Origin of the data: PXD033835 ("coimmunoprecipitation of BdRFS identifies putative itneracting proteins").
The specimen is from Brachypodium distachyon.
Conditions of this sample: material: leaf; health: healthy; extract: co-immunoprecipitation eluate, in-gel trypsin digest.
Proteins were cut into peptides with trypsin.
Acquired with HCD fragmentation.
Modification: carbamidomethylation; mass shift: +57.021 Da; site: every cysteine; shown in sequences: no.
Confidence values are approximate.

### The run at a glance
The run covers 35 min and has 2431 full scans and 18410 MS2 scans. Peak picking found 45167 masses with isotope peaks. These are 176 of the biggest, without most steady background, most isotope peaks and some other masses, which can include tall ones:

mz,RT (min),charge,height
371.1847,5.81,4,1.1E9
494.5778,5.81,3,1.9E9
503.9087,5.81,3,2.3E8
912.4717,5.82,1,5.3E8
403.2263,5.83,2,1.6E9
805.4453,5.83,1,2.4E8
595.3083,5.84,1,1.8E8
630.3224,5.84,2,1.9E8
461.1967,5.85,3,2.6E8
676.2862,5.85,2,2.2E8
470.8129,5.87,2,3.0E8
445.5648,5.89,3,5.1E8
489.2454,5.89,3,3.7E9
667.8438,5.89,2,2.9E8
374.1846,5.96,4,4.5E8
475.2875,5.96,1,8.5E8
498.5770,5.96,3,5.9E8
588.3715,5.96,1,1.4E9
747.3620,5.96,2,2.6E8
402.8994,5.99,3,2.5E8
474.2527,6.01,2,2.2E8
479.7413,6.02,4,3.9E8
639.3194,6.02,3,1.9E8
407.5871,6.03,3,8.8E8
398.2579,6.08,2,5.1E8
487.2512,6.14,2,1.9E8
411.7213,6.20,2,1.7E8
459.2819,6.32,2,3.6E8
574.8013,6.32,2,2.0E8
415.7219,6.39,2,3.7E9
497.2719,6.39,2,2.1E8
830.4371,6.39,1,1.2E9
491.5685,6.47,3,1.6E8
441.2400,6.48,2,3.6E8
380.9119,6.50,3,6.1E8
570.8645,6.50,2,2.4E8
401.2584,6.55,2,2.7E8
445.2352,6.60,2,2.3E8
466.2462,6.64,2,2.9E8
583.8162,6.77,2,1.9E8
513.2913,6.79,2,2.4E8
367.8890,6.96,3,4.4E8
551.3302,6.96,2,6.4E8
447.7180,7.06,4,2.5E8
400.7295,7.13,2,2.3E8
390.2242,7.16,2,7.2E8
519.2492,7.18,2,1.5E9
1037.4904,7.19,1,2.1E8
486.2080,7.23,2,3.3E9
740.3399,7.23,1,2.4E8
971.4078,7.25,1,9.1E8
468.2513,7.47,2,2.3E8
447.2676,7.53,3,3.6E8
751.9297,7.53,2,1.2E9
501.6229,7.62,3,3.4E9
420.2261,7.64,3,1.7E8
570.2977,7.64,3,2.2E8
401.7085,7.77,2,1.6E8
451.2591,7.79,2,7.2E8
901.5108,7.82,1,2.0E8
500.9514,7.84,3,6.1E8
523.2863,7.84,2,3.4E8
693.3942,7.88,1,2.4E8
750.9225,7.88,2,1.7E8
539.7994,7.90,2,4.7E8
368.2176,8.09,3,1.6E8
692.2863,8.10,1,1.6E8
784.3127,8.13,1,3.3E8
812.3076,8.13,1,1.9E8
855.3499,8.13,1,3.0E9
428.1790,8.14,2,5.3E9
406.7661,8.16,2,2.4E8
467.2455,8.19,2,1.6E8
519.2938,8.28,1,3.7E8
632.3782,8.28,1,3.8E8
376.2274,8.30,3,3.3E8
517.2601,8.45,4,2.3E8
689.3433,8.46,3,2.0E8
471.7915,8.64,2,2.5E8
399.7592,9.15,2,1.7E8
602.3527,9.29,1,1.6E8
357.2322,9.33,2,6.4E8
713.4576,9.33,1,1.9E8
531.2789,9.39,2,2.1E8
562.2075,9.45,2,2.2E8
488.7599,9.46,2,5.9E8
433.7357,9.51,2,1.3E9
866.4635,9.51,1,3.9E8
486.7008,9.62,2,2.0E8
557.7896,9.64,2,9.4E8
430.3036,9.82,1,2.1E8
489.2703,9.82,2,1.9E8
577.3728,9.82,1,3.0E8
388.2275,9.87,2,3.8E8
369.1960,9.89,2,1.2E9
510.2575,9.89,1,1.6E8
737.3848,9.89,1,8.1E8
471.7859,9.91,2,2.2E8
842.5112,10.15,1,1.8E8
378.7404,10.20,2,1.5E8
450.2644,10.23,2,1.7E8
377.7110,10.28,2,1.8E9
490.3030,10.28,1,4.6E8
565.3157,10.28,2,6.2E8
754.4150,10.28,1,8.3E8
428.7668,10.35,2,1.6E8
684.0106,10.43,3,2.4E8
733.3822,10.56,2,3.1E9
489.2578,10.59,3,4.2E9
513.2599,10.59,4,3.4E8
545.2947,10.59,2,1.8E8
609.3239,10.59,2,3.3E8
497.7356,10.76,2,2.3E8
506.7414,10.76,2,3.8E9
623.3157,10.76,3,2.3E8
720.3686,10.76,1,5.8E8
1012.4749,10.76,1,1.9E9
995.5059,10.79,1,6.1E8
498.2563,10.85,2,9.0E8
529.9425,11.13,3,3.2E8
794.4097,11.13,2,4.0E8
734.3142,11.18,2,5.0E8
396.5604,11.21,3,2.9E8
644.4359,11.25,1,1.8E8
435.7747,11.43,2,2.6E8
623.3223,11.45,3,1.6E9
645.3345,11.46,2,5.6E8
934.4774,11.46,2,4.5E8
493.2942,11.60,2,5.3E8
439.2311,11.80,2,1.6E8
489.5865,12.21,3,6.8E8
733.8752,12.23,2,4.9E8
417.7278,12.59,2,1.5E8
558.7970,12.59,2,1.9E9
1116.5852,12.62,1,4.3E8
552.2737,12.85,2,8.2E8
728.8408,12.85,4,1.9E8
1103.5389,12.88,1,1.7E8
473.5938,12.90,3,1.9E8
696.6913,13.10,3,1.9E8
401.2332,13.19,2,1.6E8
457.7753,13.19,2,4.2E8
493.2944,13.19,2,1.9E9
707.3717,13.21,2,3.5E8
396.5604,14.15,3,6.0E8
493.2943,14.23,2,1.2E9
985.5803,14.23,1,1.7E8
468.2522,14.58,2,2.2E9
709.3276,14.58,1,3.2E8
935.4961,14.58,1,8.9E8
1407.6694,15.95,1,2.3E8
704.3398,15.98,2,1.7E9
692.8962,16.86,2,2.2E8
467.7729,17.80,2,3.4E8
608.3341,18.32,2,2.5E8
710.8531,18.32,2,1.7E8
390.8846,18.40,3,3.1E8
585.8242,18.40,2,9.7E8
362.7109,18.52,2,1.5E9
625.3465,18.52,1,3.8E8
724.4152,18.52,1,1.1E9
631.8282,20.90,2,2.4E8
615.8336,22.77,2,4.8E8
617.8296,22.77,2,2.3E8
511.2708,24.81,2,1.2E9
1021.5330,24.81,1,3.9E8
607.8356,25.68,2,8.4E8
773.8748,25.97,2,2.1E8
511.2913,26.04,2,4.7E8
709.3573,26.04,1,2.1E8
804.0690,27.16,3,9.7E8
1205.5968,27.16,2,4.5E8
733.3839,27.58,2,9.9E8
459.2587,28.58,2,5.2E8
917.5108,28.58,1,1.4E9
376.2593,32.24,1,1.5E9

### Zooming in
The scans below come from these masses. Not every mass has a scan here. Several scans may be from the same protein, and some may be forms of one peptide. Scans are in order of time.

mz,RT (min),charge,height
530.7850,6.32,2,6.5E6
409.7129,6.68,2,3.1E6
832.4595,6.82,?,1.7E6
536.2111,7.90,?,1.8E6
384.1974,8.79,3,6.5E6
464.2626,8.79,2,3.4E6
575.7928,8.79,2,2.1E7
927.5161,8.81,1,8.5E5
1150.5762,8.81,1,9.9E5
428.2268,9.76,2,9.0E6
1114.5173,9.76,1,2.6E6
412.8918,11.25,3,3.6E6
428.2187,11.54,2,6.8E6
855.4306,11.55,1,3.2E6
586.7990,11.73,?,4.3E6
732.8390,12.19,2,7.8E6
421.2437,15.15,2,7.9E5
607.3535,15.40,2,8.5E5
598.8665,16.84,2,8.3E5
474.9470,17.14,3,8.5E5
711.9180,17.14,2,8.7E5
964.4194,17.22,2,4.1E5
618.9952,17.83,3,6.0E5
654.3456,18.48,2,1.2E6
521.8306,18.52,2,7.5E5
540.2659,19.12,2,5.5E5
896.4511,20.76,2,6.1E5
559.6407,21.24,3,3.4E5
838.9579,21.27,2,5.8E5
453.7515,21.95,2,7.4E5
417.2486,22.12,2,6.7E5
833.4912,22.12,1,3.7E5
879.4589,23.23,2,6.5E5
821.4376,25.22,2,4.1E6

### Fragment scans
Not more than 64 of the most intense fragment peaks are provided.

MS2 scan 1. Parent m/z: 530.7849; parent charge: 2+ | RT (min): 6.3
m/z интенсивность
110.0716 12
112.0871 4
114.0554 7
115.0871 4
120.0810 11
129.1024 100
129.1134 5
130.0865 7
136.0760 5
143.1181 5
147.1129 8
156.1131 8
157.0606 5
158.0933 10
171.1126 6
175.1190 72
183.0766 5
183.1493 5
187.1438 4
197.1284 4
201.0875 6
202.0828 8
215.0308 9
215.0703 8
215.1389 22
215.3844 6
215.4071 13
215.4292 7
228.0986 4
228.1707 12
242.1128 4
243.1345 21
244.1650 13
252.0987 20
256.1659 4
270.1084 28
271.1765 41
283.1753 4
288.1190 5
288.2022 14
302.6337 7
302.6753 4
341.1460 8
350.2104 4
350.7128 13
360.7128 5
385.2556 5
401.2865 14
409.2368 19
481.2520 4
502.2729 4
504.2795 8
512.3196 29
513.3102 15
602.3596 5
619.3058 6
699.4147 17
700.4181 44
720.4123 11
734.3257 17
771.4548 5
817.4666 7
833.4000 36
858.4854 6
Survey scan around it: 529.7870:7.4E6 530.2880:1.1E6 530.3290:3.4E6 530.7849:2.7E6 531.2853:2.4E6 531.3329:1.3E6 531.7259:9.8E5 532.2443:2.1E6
Peak annotations:
- y1 +R, 175.12
- y2 +L, 288.20
- y4 +SE, 504.28
- y5 +D, 619.31
- y6 +D, 734.33
- y7 +V, 833.40
- y8 2+ +K, 481.25
- b2 +VK, 228.17
- y1-NH3, 158.09
- y2-NH3, 271.18
- immonium R-NH3, 112.09
- immonium R, 129.11
Putative peptide: VKVDDSELR (prob. 99%)

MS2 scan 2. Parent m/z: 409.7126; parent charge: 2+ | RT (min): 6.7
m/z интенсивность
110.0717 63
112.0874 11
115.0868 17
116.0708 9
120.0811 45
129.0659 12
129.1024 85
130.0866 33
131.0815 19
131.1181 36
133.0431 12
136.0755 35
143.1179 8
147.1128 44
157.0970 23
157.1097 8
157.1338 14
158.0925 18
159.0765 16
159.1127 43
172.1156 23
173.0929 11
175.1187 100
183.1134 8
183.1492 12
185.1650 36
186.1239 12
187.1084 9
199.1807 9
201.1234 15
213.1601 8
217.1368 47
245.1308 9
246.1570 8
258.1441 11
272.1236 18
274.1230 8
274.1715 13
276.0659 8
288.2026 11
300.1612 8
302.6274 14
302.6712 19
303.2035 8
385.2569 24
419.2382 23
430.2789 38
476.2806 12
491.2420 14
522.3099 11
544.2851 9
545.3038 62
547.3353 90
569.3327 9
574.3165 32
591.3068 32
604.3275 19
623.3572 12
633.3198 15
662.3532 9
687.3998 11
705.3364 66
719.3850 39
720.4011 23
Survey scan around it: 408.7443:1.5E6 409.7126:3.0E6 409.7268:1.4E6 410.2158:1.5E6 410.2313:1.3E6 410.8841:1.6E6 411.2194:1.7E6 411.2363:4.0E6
Peak annotations:
- y1 +R, 175.12
- y2 +A, 246.16
- y4 +LA, 430.28
- y5 +D, 545.30
- y6 +C, 705.34
- b2 +IC, 274.12
- y1-H2O, 157.11
- y1-NH3, 158.09
- immonium R-NH3, 112.09
- immonium C(cam), 133.04
Putative peptide: ICDLAAR (prob. 99%)

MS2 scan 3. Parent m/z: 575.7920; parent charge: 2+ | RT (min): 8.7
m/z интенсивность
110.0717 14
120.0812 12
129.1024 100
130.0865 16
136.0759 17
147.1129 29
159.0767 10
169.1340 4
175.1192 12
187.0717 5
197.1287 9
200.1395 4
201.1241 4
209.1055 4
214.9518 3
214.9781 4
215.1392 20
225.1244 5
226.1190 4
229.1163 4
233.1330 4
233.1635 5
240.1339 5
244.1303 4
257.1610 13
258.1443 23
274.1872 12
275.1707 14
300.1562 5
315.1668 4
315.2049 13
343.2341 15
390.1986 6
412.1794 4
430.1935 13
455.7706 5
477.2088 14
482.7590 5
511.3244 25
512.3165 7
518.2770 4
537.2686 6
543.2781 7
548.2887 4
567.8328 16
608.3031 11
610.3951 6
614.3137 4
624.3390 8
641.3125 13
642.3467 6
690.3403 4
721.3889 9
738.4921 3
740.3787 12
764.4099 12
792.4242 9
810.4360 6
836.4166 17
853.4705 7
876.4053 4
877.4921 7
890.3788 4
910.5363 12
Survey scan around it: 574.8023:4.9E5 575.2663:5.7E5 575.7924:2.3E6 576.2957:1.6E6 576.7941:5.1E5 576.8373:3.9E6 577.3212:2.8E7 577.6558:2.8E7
Peak annotations:
- y1 +K, 147.11
- y5, 624.34
- y6 +P, 721.39
- y7 +D, 836.42
- b2 +KA, 200.14
- b3 +D, 315.17
- b4 +D, 430.19
- y1-H2O, 129.10
- y1-NH3, 130.09
- y2-NH3, 244.13
- b4-H2O, 412.18
- immonium Y, 136.08
Putative peptide: KADDPYSINK (prob. 99%)

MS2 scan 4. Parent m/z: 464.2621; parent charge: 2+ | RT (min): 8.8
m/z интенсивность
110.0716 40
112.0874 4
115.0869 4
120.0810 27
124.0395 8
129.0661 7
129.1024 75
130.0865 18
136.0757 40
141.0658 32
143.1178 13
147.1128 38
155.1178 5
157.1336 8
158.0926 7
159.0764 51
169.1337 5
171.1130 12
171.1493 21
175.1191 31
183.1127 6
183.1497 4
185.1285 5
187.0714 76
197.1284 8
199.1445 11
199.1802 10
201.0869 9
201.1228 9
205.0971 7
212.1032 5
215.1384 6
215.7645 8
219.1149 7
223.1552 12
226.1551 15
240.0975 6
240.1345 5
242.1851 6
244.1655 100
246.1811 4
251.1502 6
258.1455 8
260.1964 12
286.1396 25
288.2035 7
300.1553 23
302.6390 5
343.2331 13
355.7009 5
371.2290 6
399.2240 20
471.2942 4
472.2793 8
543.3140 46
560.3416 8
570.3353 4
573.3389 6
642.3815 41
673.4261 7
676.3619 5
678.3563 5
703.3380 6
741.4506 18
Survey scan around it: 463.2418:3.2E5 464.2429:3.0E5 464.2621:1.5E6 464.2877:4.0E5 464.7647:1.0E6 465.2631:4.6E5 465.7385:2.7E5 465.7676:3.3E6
Peak annotations:
- y1 +K, 147.11
- y2 +P, 244.17
- y3 +V, 343.23
- y4 +E, 472.28
- y5 +A, 543.31
- y6 +V, 642.38
- y7 +V, 741.45
- y7 2+, 371.23
- b2 +GE, 187.07
- b3 +V, 286.14
- y1-H2O, 129.10
- y1-NH3, 130.09
- y2-H2O, 226.16
- a2, 159.08
- a3, 258.15
- internal-VA-CO, 143.12
- internal-VP-CO, 169.13
- internal-VA, 171.11
- internal-VV-CO, 171.15
- internal-VP, 197.13
- internal-VV, 199.14
- internal-AE, 201.09
- internal-VAE, 300.16
- internal-EVVA, 399.22
Putative peptide: GEVVAEVPK (prob. 99%)

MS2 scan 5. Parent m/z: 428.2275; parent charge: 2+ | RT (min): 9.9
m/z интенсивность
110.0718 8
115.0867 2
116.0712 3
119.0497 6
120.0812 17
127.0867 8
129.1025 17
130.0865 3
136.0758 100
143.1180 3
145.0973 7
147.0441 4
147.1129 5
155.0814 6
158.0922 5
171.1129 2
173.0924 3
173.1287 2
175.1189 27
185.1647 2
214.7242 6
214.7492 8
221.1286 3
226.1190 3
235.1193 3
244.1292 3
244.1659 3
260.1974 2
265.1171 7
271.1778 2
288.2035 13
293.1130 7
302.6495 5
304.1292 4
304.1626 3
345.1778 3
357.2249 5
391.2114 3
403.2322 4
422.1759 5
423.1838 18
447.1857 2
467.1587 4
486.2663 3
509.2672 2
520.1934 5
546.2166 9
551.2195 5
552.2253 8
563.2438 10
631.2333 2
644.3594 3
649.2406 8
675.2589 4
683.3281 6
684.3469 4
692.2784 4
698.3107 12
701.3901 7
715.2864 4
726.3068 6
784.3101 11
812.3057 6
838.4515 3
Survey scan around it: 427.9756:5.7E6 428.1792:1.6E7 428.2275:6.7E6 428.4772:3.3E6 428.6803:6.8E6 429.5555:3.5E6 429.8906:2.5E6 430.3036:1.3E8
Peak annotations: none
Putative peptide: unassigned

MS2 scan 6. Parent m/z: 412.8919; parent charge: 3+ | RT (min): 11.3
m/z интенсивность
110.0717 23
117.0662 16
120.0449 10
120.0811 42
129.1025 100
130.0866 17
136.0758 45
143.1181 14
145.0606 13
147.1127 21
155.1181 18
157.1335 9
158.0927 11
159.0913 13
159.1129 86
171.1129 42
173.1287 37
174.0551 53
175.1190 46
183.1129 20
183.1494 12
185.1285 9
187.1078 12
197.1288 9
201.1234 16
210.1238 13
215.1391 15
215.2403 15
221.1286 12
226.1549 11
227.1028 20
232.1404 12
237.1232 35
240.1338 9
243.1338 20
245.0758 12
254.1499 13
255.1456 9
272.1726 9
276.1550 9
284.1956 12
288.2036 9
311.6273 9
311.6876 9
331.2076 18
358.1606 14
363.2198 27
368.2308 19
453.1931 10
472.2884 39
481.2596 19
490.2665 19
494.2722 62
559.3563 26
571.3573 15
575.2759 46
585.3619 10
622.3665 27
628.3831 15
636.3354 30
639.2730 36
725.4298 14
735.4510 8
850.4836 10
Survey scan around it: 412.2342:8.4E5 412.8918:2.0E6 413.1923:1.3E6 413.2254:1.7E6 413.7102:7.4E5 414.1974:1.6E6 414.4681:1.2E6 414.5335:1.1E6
Peak annotations:
- y1 +R, 175.12
- y2 +G, 232.14
- y3 +V, 331.21
- y4 +Y, 494.27
- y5 +K, 622.37
- y5 2+, 311.69
- y6 +I, 735.45
- y6 2+, 368.23
- y7 +D, 850.48
- y8 2+ +E, 490.27
- b2 +GS, 145.06
- y1-NH3, 158.09
- y8-H2O 2+, 481.26
- b3-H2O, 240.13
- a2, 117.07
- internal-IED, 358.16
- immonium Y, 136.08
Putative peptide: GSIEDIKYVGR (prob. 99%)

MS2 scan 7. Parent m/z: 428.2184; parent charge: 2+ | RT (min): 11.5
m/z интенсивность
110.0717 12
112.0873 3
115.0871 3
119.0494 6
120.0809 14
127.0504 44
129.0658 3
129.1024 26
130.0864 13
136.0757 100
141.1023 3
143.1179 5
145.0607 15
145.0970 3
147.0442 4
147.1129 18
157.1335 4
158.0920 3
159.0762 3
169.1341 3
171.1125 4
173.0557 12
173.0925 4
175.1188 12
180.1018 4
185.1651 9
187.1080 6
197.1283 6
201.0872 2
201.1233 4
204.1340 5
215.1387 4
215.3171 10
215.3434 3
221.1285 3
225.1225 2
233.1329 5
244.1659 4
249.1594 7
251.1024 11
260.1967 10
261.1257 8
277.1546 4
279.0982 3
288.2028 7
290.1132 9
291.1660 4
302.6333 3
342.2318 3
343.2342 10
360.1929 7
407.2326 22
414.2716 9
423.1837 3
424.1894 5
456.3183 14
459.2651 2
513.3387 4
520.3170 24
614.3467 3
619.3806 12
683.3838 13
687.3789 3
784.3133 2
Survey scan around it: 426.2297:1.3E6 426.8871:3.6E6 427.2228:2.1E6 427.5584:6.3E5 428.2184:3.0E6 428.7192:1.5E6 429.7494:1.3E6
Peak annotations:
- y1 +K, 147.11
- y2 +I, 260.20
- y3 +M[Oxidation], 407.23
- y4 +L, 520.32
- y5 +Y, 683.38
- b2 +GD, 173.06
- y1-H2O, 129.10
- y1-NH3, 130.09
- y3-CH4SO, 343.23
- y4-CH4SO, 456.32
- y5-CH4SO, 619.38
- a2, 145.06
- internal-YLM[Oxidation], 424.19
- immonium Y, 136.08
Putative peptide: GDYLM[Oxidation]IK (prob. 99%)

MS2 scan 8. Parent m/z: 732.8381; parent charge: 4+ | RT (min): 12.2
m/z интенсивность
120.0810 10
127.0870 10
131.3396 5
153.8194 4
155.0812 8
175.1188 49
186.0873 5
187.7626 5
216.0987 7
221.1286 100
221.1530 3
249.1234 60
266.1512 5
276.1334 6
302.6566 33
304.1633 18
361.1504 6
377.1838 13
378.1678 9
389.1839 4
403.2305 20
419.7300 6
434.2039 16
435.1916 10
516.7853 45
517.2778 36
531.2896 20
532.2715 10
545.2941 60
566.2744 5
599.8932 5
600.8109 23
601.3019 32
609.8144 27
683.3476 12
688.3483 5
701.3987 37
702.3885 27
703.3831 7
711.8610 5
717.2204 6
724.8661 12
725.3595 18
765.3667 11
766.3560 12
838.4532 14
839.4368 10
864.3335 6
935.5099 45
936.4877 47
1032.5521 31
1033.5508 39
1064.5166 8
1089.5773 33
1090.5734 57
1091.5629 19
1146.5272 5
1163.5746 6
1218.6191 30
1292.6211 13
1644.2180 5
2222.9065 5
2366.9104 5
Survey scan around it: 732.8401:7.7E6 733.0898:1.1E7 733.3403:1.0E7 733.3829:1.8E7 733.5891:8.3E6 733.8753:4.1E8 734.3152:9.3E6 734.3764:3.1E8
Peak annotations: none
Putative peptide: unassigned

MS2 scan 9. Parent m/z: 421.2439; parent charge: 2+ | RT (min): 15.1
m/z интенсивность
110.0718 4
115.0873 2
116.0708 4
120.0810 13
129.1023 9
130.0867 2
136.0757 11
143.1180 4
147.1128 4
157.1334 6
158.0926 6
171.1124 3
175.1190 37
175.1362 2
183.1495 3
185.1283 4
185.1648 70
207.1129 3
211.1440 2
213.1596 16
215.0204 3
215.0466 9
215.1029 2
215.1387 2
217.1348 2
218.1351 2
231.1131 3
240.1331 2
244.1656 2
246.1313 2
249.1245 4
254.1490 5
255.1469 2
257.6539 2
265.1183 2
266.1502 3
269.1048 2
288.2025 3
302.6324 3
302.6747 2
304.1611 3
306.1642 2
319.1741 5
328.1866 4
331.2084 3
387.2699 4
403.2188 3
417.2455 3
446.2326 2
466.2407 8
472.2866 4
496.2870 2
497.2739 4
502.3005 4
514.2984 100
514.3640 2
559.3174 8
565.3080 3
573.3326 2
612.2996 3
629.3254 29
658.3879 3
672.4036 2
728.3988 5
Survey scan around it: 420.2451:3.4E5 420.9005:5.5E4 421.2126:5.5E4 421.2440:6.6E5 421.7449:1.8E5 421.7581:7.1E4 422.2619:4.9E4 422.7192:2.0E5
Peak annotations:
- y1 +R, 175.12
- y2 +E, 304.16
- y3 +L, 417.25
- y4 +P, 514.30
- y4 2+, 257.65
- y5 +D, 629.33
- y6 +V, 728.40
- b2 +LV, 213.16
- b3 +D, 328.19
- y1-NH3, 158.09
- y4-H2O, 496.29
- y4-NH3, 497.27
- y5-NH3, 612.30
- y5-H2O 2+, 306.16
- a2, 185.16
- internal-PL-CO, 183.15
- internal-PL, 211.14
- internal-VD, 215.10
Putative peptide: LVDPLER (prob. 95%)

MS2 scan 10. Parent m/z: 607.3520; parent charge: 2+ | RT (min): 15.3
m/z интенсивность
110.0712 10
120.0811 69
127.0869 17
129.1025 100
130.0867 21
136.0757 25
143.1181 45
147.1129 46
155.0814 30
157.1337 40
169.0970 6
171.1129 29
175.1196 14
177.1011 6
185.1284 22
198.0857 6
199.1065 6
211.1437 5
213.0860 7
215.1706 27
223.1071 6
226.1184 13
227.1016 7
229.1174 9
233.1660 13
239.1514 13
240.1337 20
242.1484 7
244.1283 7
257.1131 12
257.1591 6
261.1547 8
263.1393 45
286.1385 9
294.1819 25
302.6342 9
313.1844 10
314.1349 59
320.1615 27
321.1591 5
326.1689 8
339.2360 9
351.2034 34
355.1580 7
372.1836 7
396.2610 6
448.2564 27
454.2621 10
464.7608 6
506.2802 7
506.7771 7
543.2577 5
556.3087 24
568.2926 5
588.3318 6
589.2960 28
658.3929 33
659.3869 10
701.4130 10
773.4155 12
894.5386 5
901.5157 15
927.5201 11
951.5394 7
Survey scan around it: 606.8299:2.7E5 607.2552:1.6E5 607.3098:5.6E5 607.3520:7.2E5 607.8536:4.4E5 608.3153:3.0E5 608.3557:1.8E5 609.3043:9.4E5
Peak annotations:
- y2 +PF, 263.14
- y3 +G, 320.16
- y4 +K, 448.26
- y6 +PI, 658.39
- y7 +D, 773.42
- y8 +K, 901.52
- b2 +AL, 185.13
- b3 +Q, 313.18
- b5 +KD, 556.31
- b8 +PIK, 894.54
- y9-H2O 2+, 506.28
- y9-NH3 2+, 506.78
- a2, 157.13
- internal-DPI, 326.17
- internal-PIKG, 396.26
- immonium F, 120.08
Putative peptide: ALQKDPIKGPF (prob. 99%)

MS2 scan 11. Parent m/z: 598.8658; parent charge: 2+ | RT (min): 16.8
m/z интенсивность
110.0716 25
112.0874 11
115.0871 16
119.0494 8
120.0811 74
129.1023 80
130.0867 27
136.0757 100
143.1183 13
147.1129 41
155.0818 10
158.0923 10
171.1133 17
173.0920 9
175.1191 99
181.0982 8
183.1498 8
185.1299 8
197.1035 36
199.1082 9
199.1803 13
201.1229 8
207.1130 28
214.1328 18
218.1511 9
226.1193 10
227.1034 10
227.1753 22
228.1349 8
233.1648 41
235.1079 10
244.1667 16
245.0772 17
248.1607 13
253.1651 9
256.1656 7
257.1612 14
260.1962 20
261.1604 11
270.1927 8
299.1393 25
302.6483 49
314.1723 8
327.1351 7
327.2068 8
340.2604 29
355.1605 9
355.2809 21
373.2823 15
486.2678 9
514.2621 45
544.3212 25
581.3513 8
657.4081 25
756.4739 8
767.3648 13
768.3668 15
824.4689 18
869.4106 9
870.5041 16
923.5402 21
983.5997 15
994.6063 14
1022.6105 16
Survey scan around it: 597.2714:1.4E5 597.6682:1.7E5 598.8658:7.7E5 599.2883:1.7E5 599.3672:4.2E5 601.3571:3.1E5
Peak annotations:
- y1 +R, 175.12
- y5, 544.32
- y6 +L, 657.41
- y7 +V, 756.47
- y8 +N, 870.50
- y9 +L, 983.60
- b2 +GR, 214.13
- b6 2+, 327.21
- b8 +GN, 824.47
- b9 +V, 923.54
- b10 +V, 1022.61
- y1-NH3, 158.09
- y2-NH3, 257.16
- b2-NH3, 197.10
- immonium R-NH3, 112.09
Putative peptide: GRLNVLGNVVR (prob. 99%)

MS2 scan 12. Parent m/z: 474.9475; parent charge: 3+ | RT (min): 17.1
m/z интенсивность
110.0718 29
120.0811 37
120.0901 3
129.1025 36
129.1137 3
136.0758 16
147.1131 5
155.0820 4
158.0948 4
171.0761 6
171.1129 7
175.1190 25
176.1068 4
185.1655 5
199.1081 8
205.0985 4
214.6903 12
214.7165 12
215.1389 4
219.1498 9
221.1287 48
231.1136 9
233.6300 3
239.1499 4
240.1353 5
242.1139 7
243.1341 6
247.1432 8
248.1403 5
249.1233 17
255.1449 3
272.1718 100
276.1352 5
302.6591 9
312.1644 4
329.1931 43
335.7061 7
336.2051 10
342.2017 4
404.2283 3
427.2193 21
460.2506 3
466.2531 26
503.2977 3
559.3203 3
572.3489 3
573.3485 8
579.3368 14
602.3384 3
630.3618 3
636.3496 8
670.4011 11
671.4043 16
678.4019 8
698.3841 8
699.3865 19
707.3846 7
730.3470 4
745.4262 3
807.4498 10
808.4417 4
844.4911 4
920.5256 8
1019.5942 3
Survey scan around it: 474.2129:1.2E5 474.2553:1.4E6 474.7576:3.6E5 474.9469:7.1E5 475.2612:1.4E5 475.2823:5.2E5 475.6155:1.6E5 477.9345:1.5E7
Peak annotations:
- y1 +R, 175.12
- y3 +PG, 329.19
- y4 +H, 466.25
- y4 2+, 233.63
- y5 +I, 579.34
- y6 +V, 678.40
- y7 +E, 807.45
- y8 +L, 920.53
- y9 +V, 1019.59
- b3 +KQF, 404.23
- b4 +V, 503.30
- b6 +LE, 745.43
- b7 +V, 844.49
- y1-NH3, 158.09
- y3-NH3, 312.16
- b2-H2O, 239.15
- b2-NH3, 240.14
- b2-H2O 2+, 120.08
- internal-VLE, 342.20
- immonium H, 110.07
- immonium R, 129.11
Putative peptide: KQFVLEVIHPGR (prob. 98%)

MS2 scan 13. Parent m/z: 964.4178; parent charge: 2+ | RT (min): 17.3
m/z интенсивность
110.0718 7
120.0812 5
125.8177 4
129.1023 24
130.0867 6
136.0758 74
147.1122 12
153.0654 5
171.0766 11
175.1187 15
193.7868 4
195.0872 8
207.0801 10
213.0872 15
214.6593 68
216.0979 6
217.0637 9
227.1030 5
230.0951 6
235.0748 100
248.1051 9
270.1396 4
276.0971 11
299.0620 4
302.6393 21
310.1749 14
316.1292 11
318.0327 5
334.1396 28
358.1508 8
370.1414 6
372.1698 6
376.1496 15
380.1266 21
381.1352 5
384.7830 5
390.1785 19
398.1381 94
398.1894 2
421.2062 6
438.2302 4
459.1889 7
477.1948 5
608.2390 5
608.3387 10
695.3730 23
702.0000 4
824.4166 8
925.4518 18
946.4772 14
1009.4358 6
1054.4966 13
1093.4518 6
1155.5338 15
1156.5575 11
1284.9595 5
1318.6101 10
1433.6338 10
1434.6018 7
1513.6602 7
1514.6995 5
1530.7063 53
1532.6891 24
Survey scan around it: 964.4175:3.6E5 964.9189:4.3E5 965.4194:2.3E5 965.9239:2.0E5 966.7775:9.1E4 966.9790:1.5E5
Peak annotations:
- y1 +K, 147.11
- y2 +Y, 310.17
- y3 +Q, 438.23
- y5 +GL, 608.34
- y6 +S, 695.37
- y7 +E, 824.42
- y8 +T, 925.45
- y9 +E, 1054.50
- y10 +T, 1155.53
- y11 +Y, 1318.61
- y12 +D, 1433.63
- y13 +P, 1530.71
- b2 +M[Oxidation]S, 235.07
- b3 +Y, 398.14
- y1-H2O, 129.10
- y1-NH3, 130.09
- y3-NH3, 421.21
- y13-NH3, 1513.66
- b2-CH4SO, 171.08
- b2-H2O, 217.06
- b3-CH4SO, 334.14
- b3-H2O, 380.13
- a2, 207.08
- a3, 370.14
- internal-PD, 213.09
- internal-YPD, 376.15
- internal-PDYT, 477.19
- immonium Y, 136.08
Putative peptide: M[Oxidation]SYPDYTETESGLQYK (prob. 99%)

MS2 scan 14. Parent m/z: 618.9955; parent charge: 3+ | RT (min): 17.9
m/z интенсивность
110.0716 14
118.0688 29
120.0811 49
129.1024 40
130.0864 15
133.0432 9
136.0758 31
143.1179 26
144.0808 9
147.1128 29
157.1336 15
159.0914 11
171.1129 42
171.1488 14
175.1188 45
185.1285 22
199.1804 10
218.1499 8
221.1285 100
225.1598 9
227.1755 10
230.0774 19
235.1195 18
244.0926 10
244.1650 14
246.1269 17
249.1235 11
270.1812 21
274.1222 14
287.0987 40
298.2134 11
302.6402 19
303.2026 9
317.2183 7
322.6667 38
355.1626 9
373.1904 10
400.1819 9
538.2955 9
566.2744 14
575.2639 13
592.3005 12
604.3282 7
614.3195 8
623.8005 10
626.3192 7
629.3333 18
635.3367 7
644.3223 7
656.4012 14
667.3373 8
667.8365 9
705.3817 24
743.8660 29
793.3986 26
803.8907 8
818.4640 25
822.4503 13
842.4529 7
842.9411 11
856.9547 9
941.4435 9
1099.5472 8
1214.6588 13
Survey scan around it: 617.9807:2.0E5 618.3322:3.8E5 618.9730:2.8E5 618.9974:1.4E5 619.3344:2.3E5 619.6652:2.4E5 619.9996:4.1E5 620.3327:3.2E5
Peak annotations:
- y1 +R, 175.12
- y12 2+, 629.33
- y15 2+ +GGD, 743.87
- y16 2+ +V, 793.40
- y17 2+ +V, 842.94
- b2 +VA, 171.11
- b3 +V, 270.18
- a2, 143.12
- internal-GGD, 230.08
- internal-DAG, 244.09
- internal-GGDG, 287.10
Putative peptide: VAVVGGDGIGEDAGDVIRR (prob. 90%)

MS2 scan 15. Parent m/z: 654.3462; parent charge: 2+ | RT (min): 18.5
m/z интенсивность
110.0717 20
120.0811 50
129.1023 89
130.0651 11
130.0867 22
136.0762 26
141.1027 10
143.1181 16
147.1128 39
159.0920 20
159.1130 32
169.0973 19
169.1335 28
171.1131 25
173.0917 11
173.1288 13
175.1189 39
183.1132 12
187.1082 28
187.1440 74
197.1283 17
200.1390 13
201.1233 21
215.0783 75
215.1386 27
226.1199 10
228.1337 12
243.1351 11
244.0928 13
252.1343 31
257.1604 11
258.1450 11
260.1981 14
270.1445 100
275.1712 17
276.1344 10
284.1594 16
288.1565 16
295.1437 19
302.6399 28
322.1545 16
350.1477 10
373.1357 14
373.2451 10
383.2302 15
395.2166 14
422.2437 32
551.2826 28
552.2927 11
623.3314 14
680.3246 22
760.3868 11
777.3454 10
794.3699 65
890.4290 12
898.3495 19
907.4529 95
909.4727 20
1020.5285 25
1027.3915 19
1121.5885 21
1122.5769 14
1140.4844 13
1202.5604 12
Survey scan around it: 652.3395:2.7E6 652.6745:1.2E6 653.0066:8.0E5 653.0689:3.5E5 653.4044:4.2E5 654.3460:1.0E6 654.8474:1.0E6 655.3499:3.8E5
Peak annotations:
- y1 +K, 147.11
- y2 +Q, 275.17
- y3 +F, 422.24
- y4 +E, 551.28
- y5 +E, 680.32
- y6 +N, 794.37
- y7 +L, 907.45
- y8 +I, 1020.53
- y9 +T, 1121.59
- b2 +VS, 187.11
- b3 +T, 288.16
- y1-H2O, 129.10
- y1-NH3, 130.09
- y2-H2O, 257.16
- y2-NH3, 258.15
- y6-NH3, 777.35
- y7-NH3, 890.43
- y9-H2O 2+, 552.29
- b2-H2O, 169.10
- b3-H2O, 270.14
- b4-H2O, 383.23
- a2, 159.11
- internal-TI-CO, 187.14
- internal-TI-H2O, 197.13
- internal-LN-CO, 200.14
- internal-TI, 215.14
- internal-LN, 228.13
- internal-NE, 244.09
- internal-FQ, 276.13
- internal-NEE, 373.14
- immonium F, 120.08
Putative peptide: VSTILNEEFQK (prob. 99%)

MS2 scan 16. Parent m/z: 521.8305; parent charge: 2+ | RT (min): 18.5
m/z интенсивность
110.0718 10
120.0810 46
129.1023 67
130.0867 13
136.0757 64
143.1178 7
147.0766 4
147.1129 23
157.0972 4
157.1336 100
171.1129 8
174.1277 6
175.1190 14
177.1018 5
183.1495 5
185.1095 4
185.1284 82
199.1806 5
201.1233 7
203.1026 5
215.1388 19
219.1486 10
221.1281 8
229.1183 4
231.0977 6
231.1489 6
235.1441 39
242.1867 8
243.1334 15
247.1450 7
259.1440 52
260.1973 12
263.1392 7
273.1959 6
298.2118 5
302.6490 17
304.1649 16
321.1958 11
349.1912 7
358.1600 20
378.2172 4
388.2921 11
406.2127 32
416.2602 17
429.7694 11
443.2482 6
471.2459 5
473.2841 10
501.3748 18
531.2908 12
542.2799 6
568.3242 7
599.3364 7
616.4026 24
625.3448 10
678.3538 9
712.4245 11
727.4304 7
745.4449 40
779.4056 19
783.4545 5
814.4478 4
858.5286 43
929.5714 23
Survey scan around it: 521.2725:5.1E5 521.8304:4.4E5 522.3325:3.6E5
Peak annotations:
- y1 +K, 147.11
- y2 +L, 260.20
- y3 +K, 388.29
- y4 +I, 501.37
- y5 +D, 616.40
- y6 +E, 745.44
- y7 +L, 858.53
- y7 2+, 429.77
- y8 +A, 929.57
- b2 +LA, 185.13
- b3 +L, 298.21
- b5 +ED, 542.28
- b7 +IK, 783.45
- y1-H2O, 129.10
- y1-NH3, 130.09
- y2-H2O, 242.19
- y6-H2O, 727.43
- a2, 157.13
- internal-LED, 358.16
- internal-LEDI, 471.25
Putative peptide: LALEDIKLK (prob. 99%)
Further peaks fit a co-eluting peptide: YVTFDGLAR (2+), giving y1 175.12, b2 263.14, y4 416.26, y5 531.29, y6 678.35, y7 779.41

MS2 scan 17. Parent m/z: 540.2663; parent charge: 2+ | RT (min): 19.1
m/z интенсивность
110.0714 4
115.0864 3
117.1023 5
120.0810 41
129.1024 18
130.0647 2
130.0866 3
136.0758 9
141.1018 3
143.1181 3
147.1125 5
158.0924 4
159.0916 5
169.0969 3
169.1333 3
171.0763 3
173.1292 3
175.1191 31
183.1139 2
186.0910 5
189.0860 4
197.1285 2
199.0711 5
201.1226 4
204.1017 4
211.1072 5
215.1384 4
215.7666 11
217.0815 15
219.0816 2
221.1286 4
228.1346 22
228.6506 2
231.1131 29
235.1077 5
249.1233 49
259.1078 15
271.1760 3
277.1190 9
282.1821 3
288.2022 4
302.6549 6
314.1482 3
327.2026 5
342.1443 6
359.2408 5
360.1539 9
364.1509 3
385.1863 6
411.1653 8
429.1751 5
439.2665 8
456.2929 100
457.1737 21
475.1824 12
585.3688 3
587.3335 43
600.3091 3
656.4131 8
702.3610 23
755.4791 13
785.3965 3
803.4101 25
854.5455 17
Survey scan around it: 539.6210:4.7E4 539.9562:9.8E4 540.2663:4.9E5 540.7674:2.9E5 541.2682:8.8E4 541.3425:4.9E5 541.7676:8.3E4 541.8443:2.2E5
Peak annotations:
- y1 +R, 175.12
- y2 +L, 288.20
- y3 +A, 359.24
- y4 +P, 456.29
- y4 2+, 228.65
- y5 +M, 587.33
- y6 +D, 702.36
- y7 +T, 803.41
- b2 +EF, 277.12
- y1-NH3, 158.09
- y2-NH3, 271.18
- y4-NH3, 439.27
- y7-H2O, 785.40
- b2-H2O, 259.11
- b3-H2O, 360.15
- b4-H2O, 475.18
- a2, 249.12
- internal-PA-CO, 141.10
- internal-PA, 169.10
- internal-TD-CO, 189.09
- internal-TD-H2O, 199.07
- internal-TD, 217.08
- internal-PAL, 282.18
- internal-FTD, 364.15
- immonium F, 120.08
Putative peptide: EFTDMPALR (prob. 99%)

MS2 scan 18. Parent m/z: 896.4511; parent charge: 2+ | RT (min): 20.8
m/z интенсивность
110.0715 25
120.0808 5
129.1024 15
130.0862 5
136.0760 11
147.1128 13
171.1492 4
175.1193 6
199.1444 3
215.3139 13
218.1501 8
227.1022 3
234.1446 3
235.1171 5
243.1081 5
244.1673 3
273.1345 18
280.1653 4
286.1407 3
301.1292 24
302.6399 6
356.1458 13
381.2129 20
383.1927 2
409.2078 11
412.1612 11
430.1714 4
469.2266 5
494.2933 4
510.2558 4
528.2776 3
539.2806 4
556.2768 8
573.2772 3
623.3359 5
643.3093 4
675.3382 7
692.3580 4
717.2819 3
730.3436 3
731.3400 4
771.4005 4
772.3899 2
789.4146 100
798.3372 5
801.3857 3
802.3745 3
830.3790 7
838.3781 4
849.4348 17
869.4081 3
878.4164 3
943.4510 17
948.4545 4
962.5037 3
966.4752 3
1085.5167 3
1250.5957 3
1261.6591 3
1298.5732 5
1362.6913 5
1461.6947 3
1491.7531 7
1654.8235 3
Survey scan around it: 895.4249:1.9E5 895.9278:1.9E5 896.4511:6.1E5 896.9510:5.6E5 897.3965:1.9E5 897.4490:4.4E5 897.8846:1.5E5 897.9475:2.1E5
Peak annotations:
- y1 +K, 147.11
- y2 +A, 218.15
- y3 +Y, 381.21
- y4 +I, 494.29
- y5 +E, 623.34
- y7 +PE, 849.43
- y8 +L, 962.50
- y11 +GEL, 1261.66
- y13 +ET, 1491.75
- y14 +Y, 1654.82
- b2 +HY, 301.13
- b3 +E, 430.17
- b6 +TGE, 717.28
- b7 +L, 830.38
- b8 +L, 943.45
- b11 +PEE, 1298.57
- y1-H2O, 129.10
- y1-NH3, 130.09
- b3-H2O, 412.16
- a2, 273.13
- a7, 802.37
- internal-PE, 227.10
- internal-PEE, 356.15
- internal-LPEE, 469.23
- immonium H, 110.07
- immonium Y, 136.08
Putative peptide: HYETGELLPEEIYAK (prob. 99%)

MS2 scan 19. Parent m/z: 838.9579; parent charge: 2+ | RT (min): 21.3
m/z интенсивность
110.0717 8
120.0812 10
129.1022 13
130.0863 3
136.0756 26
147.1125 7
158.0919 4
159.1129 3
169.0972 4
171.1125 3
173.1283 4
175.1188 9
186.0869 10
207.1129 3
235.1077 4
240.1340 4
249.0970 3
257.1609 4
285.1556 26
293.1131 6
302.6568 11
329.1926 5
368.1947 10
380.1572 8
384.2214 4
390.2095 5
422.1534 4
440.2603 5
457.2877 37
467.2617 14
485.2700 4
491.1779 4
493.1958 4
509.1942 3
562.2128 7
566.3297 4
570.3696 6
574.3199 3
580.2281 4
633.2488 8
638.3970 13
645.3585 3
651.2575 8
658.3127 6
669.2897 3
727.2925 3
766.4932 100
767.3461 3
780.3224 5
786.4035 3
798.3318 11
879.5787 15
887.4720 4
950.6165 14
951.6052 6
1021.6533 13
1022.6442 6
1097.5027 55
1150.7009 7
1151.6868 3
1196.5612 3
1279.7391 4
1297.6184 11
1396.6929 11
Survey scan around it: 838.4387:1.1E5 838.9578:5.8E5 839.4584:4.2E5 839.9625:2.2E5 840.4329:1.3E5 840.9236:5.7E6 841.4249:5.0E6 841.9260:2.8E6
Peak annotations:
- y1 +K, 147.11
- y4 +PGR, 457.29
- y5 +I, 570.37
- y7 +PV, 766.49
- y8 +I, 879.58
- y9 +A, 950.62
- y10 +A, 1021.65
- y11 +E, 1150.70
- y12 +E, 1279.74
- b2 +FS, 235.11
- b6, 727.29
- b7 +A, 798.33
- y1-H2O, 129.10
- y1-NH3, 130.09
- y4-NH3, 440.26
- b3-H2O, 380.16
- b7-H2O, 780.32
- a2, 207.11
- internal-YE, 293.11
- internal-YEE, 422.15
- internal-YEEA, 493.20
- immonium F, 120.08
- immonium Y, 136.08
Putative peptide: FSYEEAAIPVIPGRK (prob. 99%)

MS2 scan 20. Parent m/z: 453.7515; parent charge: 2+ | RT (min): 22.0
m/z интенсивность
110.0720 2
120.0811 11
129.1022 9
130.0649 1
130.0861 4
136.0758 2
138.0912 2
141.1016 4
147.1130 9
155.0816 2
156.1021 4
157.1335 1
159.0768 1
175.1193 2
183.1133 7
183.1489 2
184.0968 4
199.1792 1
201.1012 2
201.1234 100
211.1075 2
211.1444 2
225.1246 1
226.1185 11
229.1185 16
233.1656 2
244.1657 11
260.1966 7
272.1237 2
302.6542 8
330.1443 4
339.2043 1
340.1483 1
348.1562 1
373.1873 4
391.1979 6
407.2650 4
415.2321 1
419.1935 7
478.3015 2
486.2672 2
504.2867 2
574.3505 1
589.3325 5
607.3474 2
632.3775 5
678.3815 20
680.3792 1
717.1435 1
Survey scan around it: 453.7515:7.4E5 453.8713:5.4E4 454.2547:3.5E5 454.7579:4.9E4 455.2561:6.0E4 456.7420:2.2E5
Peak annotations:
- y1 +K, 147.11
- y4 +LAF, 478.30
- y5 +E, 607.35
- y6 +A, 678.38
- b2 +DL, 229.12
- y1-H2O, 129.10
- y1-NH3, 130.09
- y5-H2O, 589.33
- b2-H2O, 211.11
- a2, 201.12
- immonium F, 120.08
Putative peptide: DLAELAFK (prob. 70%); alternatively none of these (prob. 30%)

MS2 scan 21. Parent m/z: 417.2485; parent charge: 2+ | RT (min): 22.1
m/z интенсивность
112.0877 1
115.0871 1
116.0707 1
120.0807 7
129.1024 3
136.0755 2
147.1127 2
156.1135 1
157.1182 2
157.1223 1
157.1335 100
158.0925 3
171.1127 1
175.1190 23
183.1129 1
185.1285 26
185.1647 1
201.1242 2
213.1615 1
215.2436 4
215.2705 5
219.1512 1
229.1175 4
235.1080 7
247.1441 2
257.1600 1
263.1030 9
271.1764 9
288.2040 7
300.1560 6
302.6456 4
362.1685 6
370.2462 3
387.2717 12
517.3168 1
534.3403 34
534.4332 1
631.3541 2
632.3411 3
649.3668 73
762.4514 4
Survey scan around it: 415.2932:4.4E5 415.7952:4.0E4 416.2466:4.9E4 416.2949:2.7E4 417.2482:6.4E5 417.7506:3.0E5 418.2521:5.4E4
Peak annotations:
- y1 +R, 175.12
- y2 +L, 288.20
- y3 +V, 387.27
- y4 +F, 534.34
- y5 +D, 649.37
- y6 +L, 762.45
- b2 +AL, 185.13
- b3 +D, 300.16
- y1-NH3, 158.09
- y2-NH3, 271.18
- y3-NH3, 370.25
- y4-NH3, 517.32
- y5-H2O, 631.35
- y5-NH3, 632.34
- a2, 157.13
- internal-VL-CO, 185.16
- internal-LD-CO, 201.12
- internal-VL, 213.16
- internal-FV-CO, 219.15
- internal-LD, 229.12
- internal-DF-CO, 235.11
- internal-FV, 247.14
- internal-DF, 263.10
- internal-DFV, 362.17
- immonium R-NH3, 112.09
- immonium F, 120.08
Putative peptide: ALDFVLR (prob. 99%)

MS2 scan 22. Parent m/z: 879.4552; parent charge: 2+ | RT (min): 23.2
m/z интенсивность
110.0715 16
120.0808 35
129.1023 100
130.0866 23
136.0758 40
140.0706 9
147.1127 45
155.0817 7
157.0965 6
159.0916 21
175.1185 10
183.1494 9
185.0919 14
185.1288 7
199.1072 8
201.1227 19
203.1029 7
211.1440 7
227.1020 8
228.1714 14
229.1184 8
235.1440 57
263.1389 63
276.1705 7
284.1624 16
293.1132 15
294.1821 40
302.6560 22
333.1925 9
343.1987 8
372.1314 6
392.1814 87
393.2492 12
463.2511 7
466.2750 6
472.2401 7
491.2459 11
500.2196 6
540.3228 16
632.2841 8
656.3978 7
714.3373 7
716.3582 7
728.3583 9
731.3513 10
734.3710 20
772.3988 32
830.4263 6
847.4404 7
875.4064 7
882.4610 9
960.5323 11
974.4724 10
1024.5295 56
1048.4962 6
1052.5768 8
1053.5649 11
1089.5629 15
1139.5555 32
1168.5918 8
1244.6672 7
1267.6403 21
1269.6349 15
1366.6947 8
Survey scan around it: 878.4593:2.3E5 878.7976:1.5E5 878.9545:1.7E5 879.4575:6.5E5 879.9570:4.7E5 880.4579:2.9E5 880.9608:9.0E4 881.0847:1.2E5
Peak annotations:
- y1 +K, 147.11
- y2 +F, 294.18
- y3 +V, 393.25
- y4 +F, 540.32
- y8, 1024.53
- y9 +D, 1139.56
- y10 +K, 1267.64
- b2 +VY, 263.14
- b3 +E, 392.18
- b4 +V, 491.25
- b6 +KD, 734.37
- y1-H2O, 129.10
- y1-NH3, 130.09
- y2-H2O, 276.17
- b6-H2O, 716.36
- a2, 235.14
- a4, 463.25
- internal-EV-CO, 201.12
- internal-VK, 228.17
- internal-EV, 229.12
- internal-YE, 293.11
- internal-VKD, 343.20
- internal-PNC, 372.13
- internal-EVKD, 472.24
- internal-PNCIF, 632.28
- internal-PNCIFV, 731.35
- immonium F, 120.08
- immonium Y, 136.08
Putative peptide: VYEVKDPNCIFVFK (prob. 99%)

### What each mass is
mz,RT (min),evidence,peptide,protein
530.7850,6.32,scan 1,VKVDDSELR,proline--tRNA ligase (I1H3G0)
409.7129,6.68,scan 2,ICDLAAR,"phosphoglucomutase (alpha-D-glucose-1,6-bisphosphate-dependent) (A0A0Q3K268)"
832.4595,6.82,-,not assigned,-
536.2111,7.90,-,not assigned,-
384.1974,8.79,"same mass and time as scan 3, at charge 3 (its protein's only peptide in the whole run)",KADDPYSINK,Myb/SANT-like domain-containing protein (A0A0Q3G701) (rests on one peptide)
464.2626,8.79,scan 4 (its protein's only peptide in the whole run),GEVVAEVPK,SET domain-containing protein (I1IQ17) (rests on one peptide)
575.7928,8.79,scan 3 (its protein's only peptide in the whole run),KADDPYSINK,Myb/SANT-like domain-containing protein (A0A0Q3G701) (rests on one peptide)
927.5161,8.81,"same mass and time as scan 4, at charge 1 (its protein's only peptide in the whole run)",GEVVAEVPK,SET domain-containing protein (I1IQ17) (rests on one peptide)
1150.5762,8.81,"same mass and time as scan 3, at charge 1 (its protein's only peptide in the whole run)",KADDPYSINK,Myb/SANT-like domain-containing protein (A0A0Q3G701) (rests on one peptide)
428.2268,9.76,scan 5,not assigned,-
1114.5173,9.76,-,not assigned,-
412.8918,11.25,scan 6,GSIEDIKYVGR,"2-oxoglutarate dehydrogenase, mitochondrial (I1IX47)"
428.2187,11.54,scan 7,GDYLM[Oxidation]IK,Ribosomal protein L3 (I1IN75)
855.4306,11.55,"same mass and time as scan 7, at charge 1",GDYLM[Oxidation]IK,Ribosomal protein L3 (I1IN75)
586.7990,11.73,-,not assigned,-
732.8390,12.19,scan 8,not assigned,-
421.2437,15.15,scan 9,LVDPLER,oligopeptidase A (A0A2K2D639)
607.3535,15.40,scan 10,ALQKDPIKGPF,"2-oxoglutarate dehydrogenase, mitochondrial (I1IX47)"
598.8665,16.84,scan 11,GRLNVLGNVVR,"2-oxoglutarate dehydrogenase, mitochondrial (I1IX47)"
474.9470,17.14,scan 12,KQFVLEVIHPGR,40S ribosomal protein S24 (I1GY20)
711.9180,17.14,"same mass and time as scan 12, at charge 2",KQFVLEVIHPGR,40S ribosomal protein S24 (I1GY20)
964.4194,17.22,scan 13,M[Oxidation]SYPDYTETESGLQYK,peptidylprolyl isomerase (A0A0Q3E2B0)
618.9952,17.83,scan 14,VAVVGGDGIGEDAGDVIRR,"phosphoglucomutase (alpha-D-glucose-1,6-bisphosphate-dependent) (A0A0Q3K268)"
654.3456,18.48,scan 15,VSTILNEEFQK,"2-oxoglutarate dehydrogenase, mitochondrial (I1IX47)"
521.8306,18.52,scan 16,LALEDIKLK,Ribosomal protein L3 (I1IN75)
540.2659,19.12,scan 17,EFTDMPALR,peptidylprolyl isomerase (A0A0Q3E2B0)
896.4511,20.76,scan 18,HYETGELLPEEIYAK,oligopeptidase A (A0A2K2D639)
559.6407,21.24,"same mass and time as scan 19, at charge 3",FSYEEAAIPVIPGRK,proline--tRNA ligase (I1H3G0)
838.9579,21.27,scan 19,FSYEEAAIPVIPGRK,proline--tRNA ligase (I1H3G0)
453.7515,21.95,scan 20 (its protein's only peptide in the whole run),DLAELAFK (uncertain),"Serine aminopeptidase S33 domain-containing protein (I1I2Z4), if the peptide is right (rests on one peptide)"
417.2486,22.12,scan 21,ALDFVLR,peptidylprolyl isomerase (A0A0Q3E2B0)
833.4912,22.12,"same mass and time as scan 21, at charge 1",ALDFVLR,peptidylprolyl isomerase (A0A0Q3E2B0)
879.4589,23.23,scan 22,VYEVKDPNCIFVFK,40S ribosomal protein S24 (I1GY20)
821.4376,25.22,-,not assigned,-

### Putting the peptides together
- Scans 1 and 19: 2 peptides of proline--tRNA ligase (LOC100829224, I1H3G0). These scans cover residues 244-258 and 382-390 of its 543 residues.
- Scans 2 and 14: 2 peptides of phosphoglucomutase (alpha-D-glucose-1,6-bisphosphate-dependent) (LOC100828045, A0A0Q3K268). These scans cover residues 93-111 and 247-253 of its 656 residues.
- Scans 6, 10, 11 and 15: 4 peptides of 2-oxoglutarate dehydrogenase, mitochondrial (LOC100839262, I1IX47). These scans cover residues 292-302, 546-556, 971-981 and 1006-1016 of its 1016 residues.
- Scans 7 and 16: 2 peptides of Ribosomal protein L3 (BRADI_4g24610v3, I1IN75). These scans cover residues 323-329 and 353-361 of its 389 residues.
- Scans 9 and 18: 2 peptides of oligopeptidase A (LOC100843578, A0A2K2D639). These scans cover residues 139-145 and 616-630 of its 782 residues.
- Scans 12 and 22: 2 peptides of 40S ribosomal protein S24 (LOC100846487, I1GY20). These scans cover residues 26-37 and 52-65 of its 137 residues.
- Scans 13, 17 and 21: 3 peptides of peptidylprolyl isomerase (BRADI_5g02990v3, A0A0Q3E2B0). These scans cover residues 91-99, 108-123 and 230-236 of its 258 residues.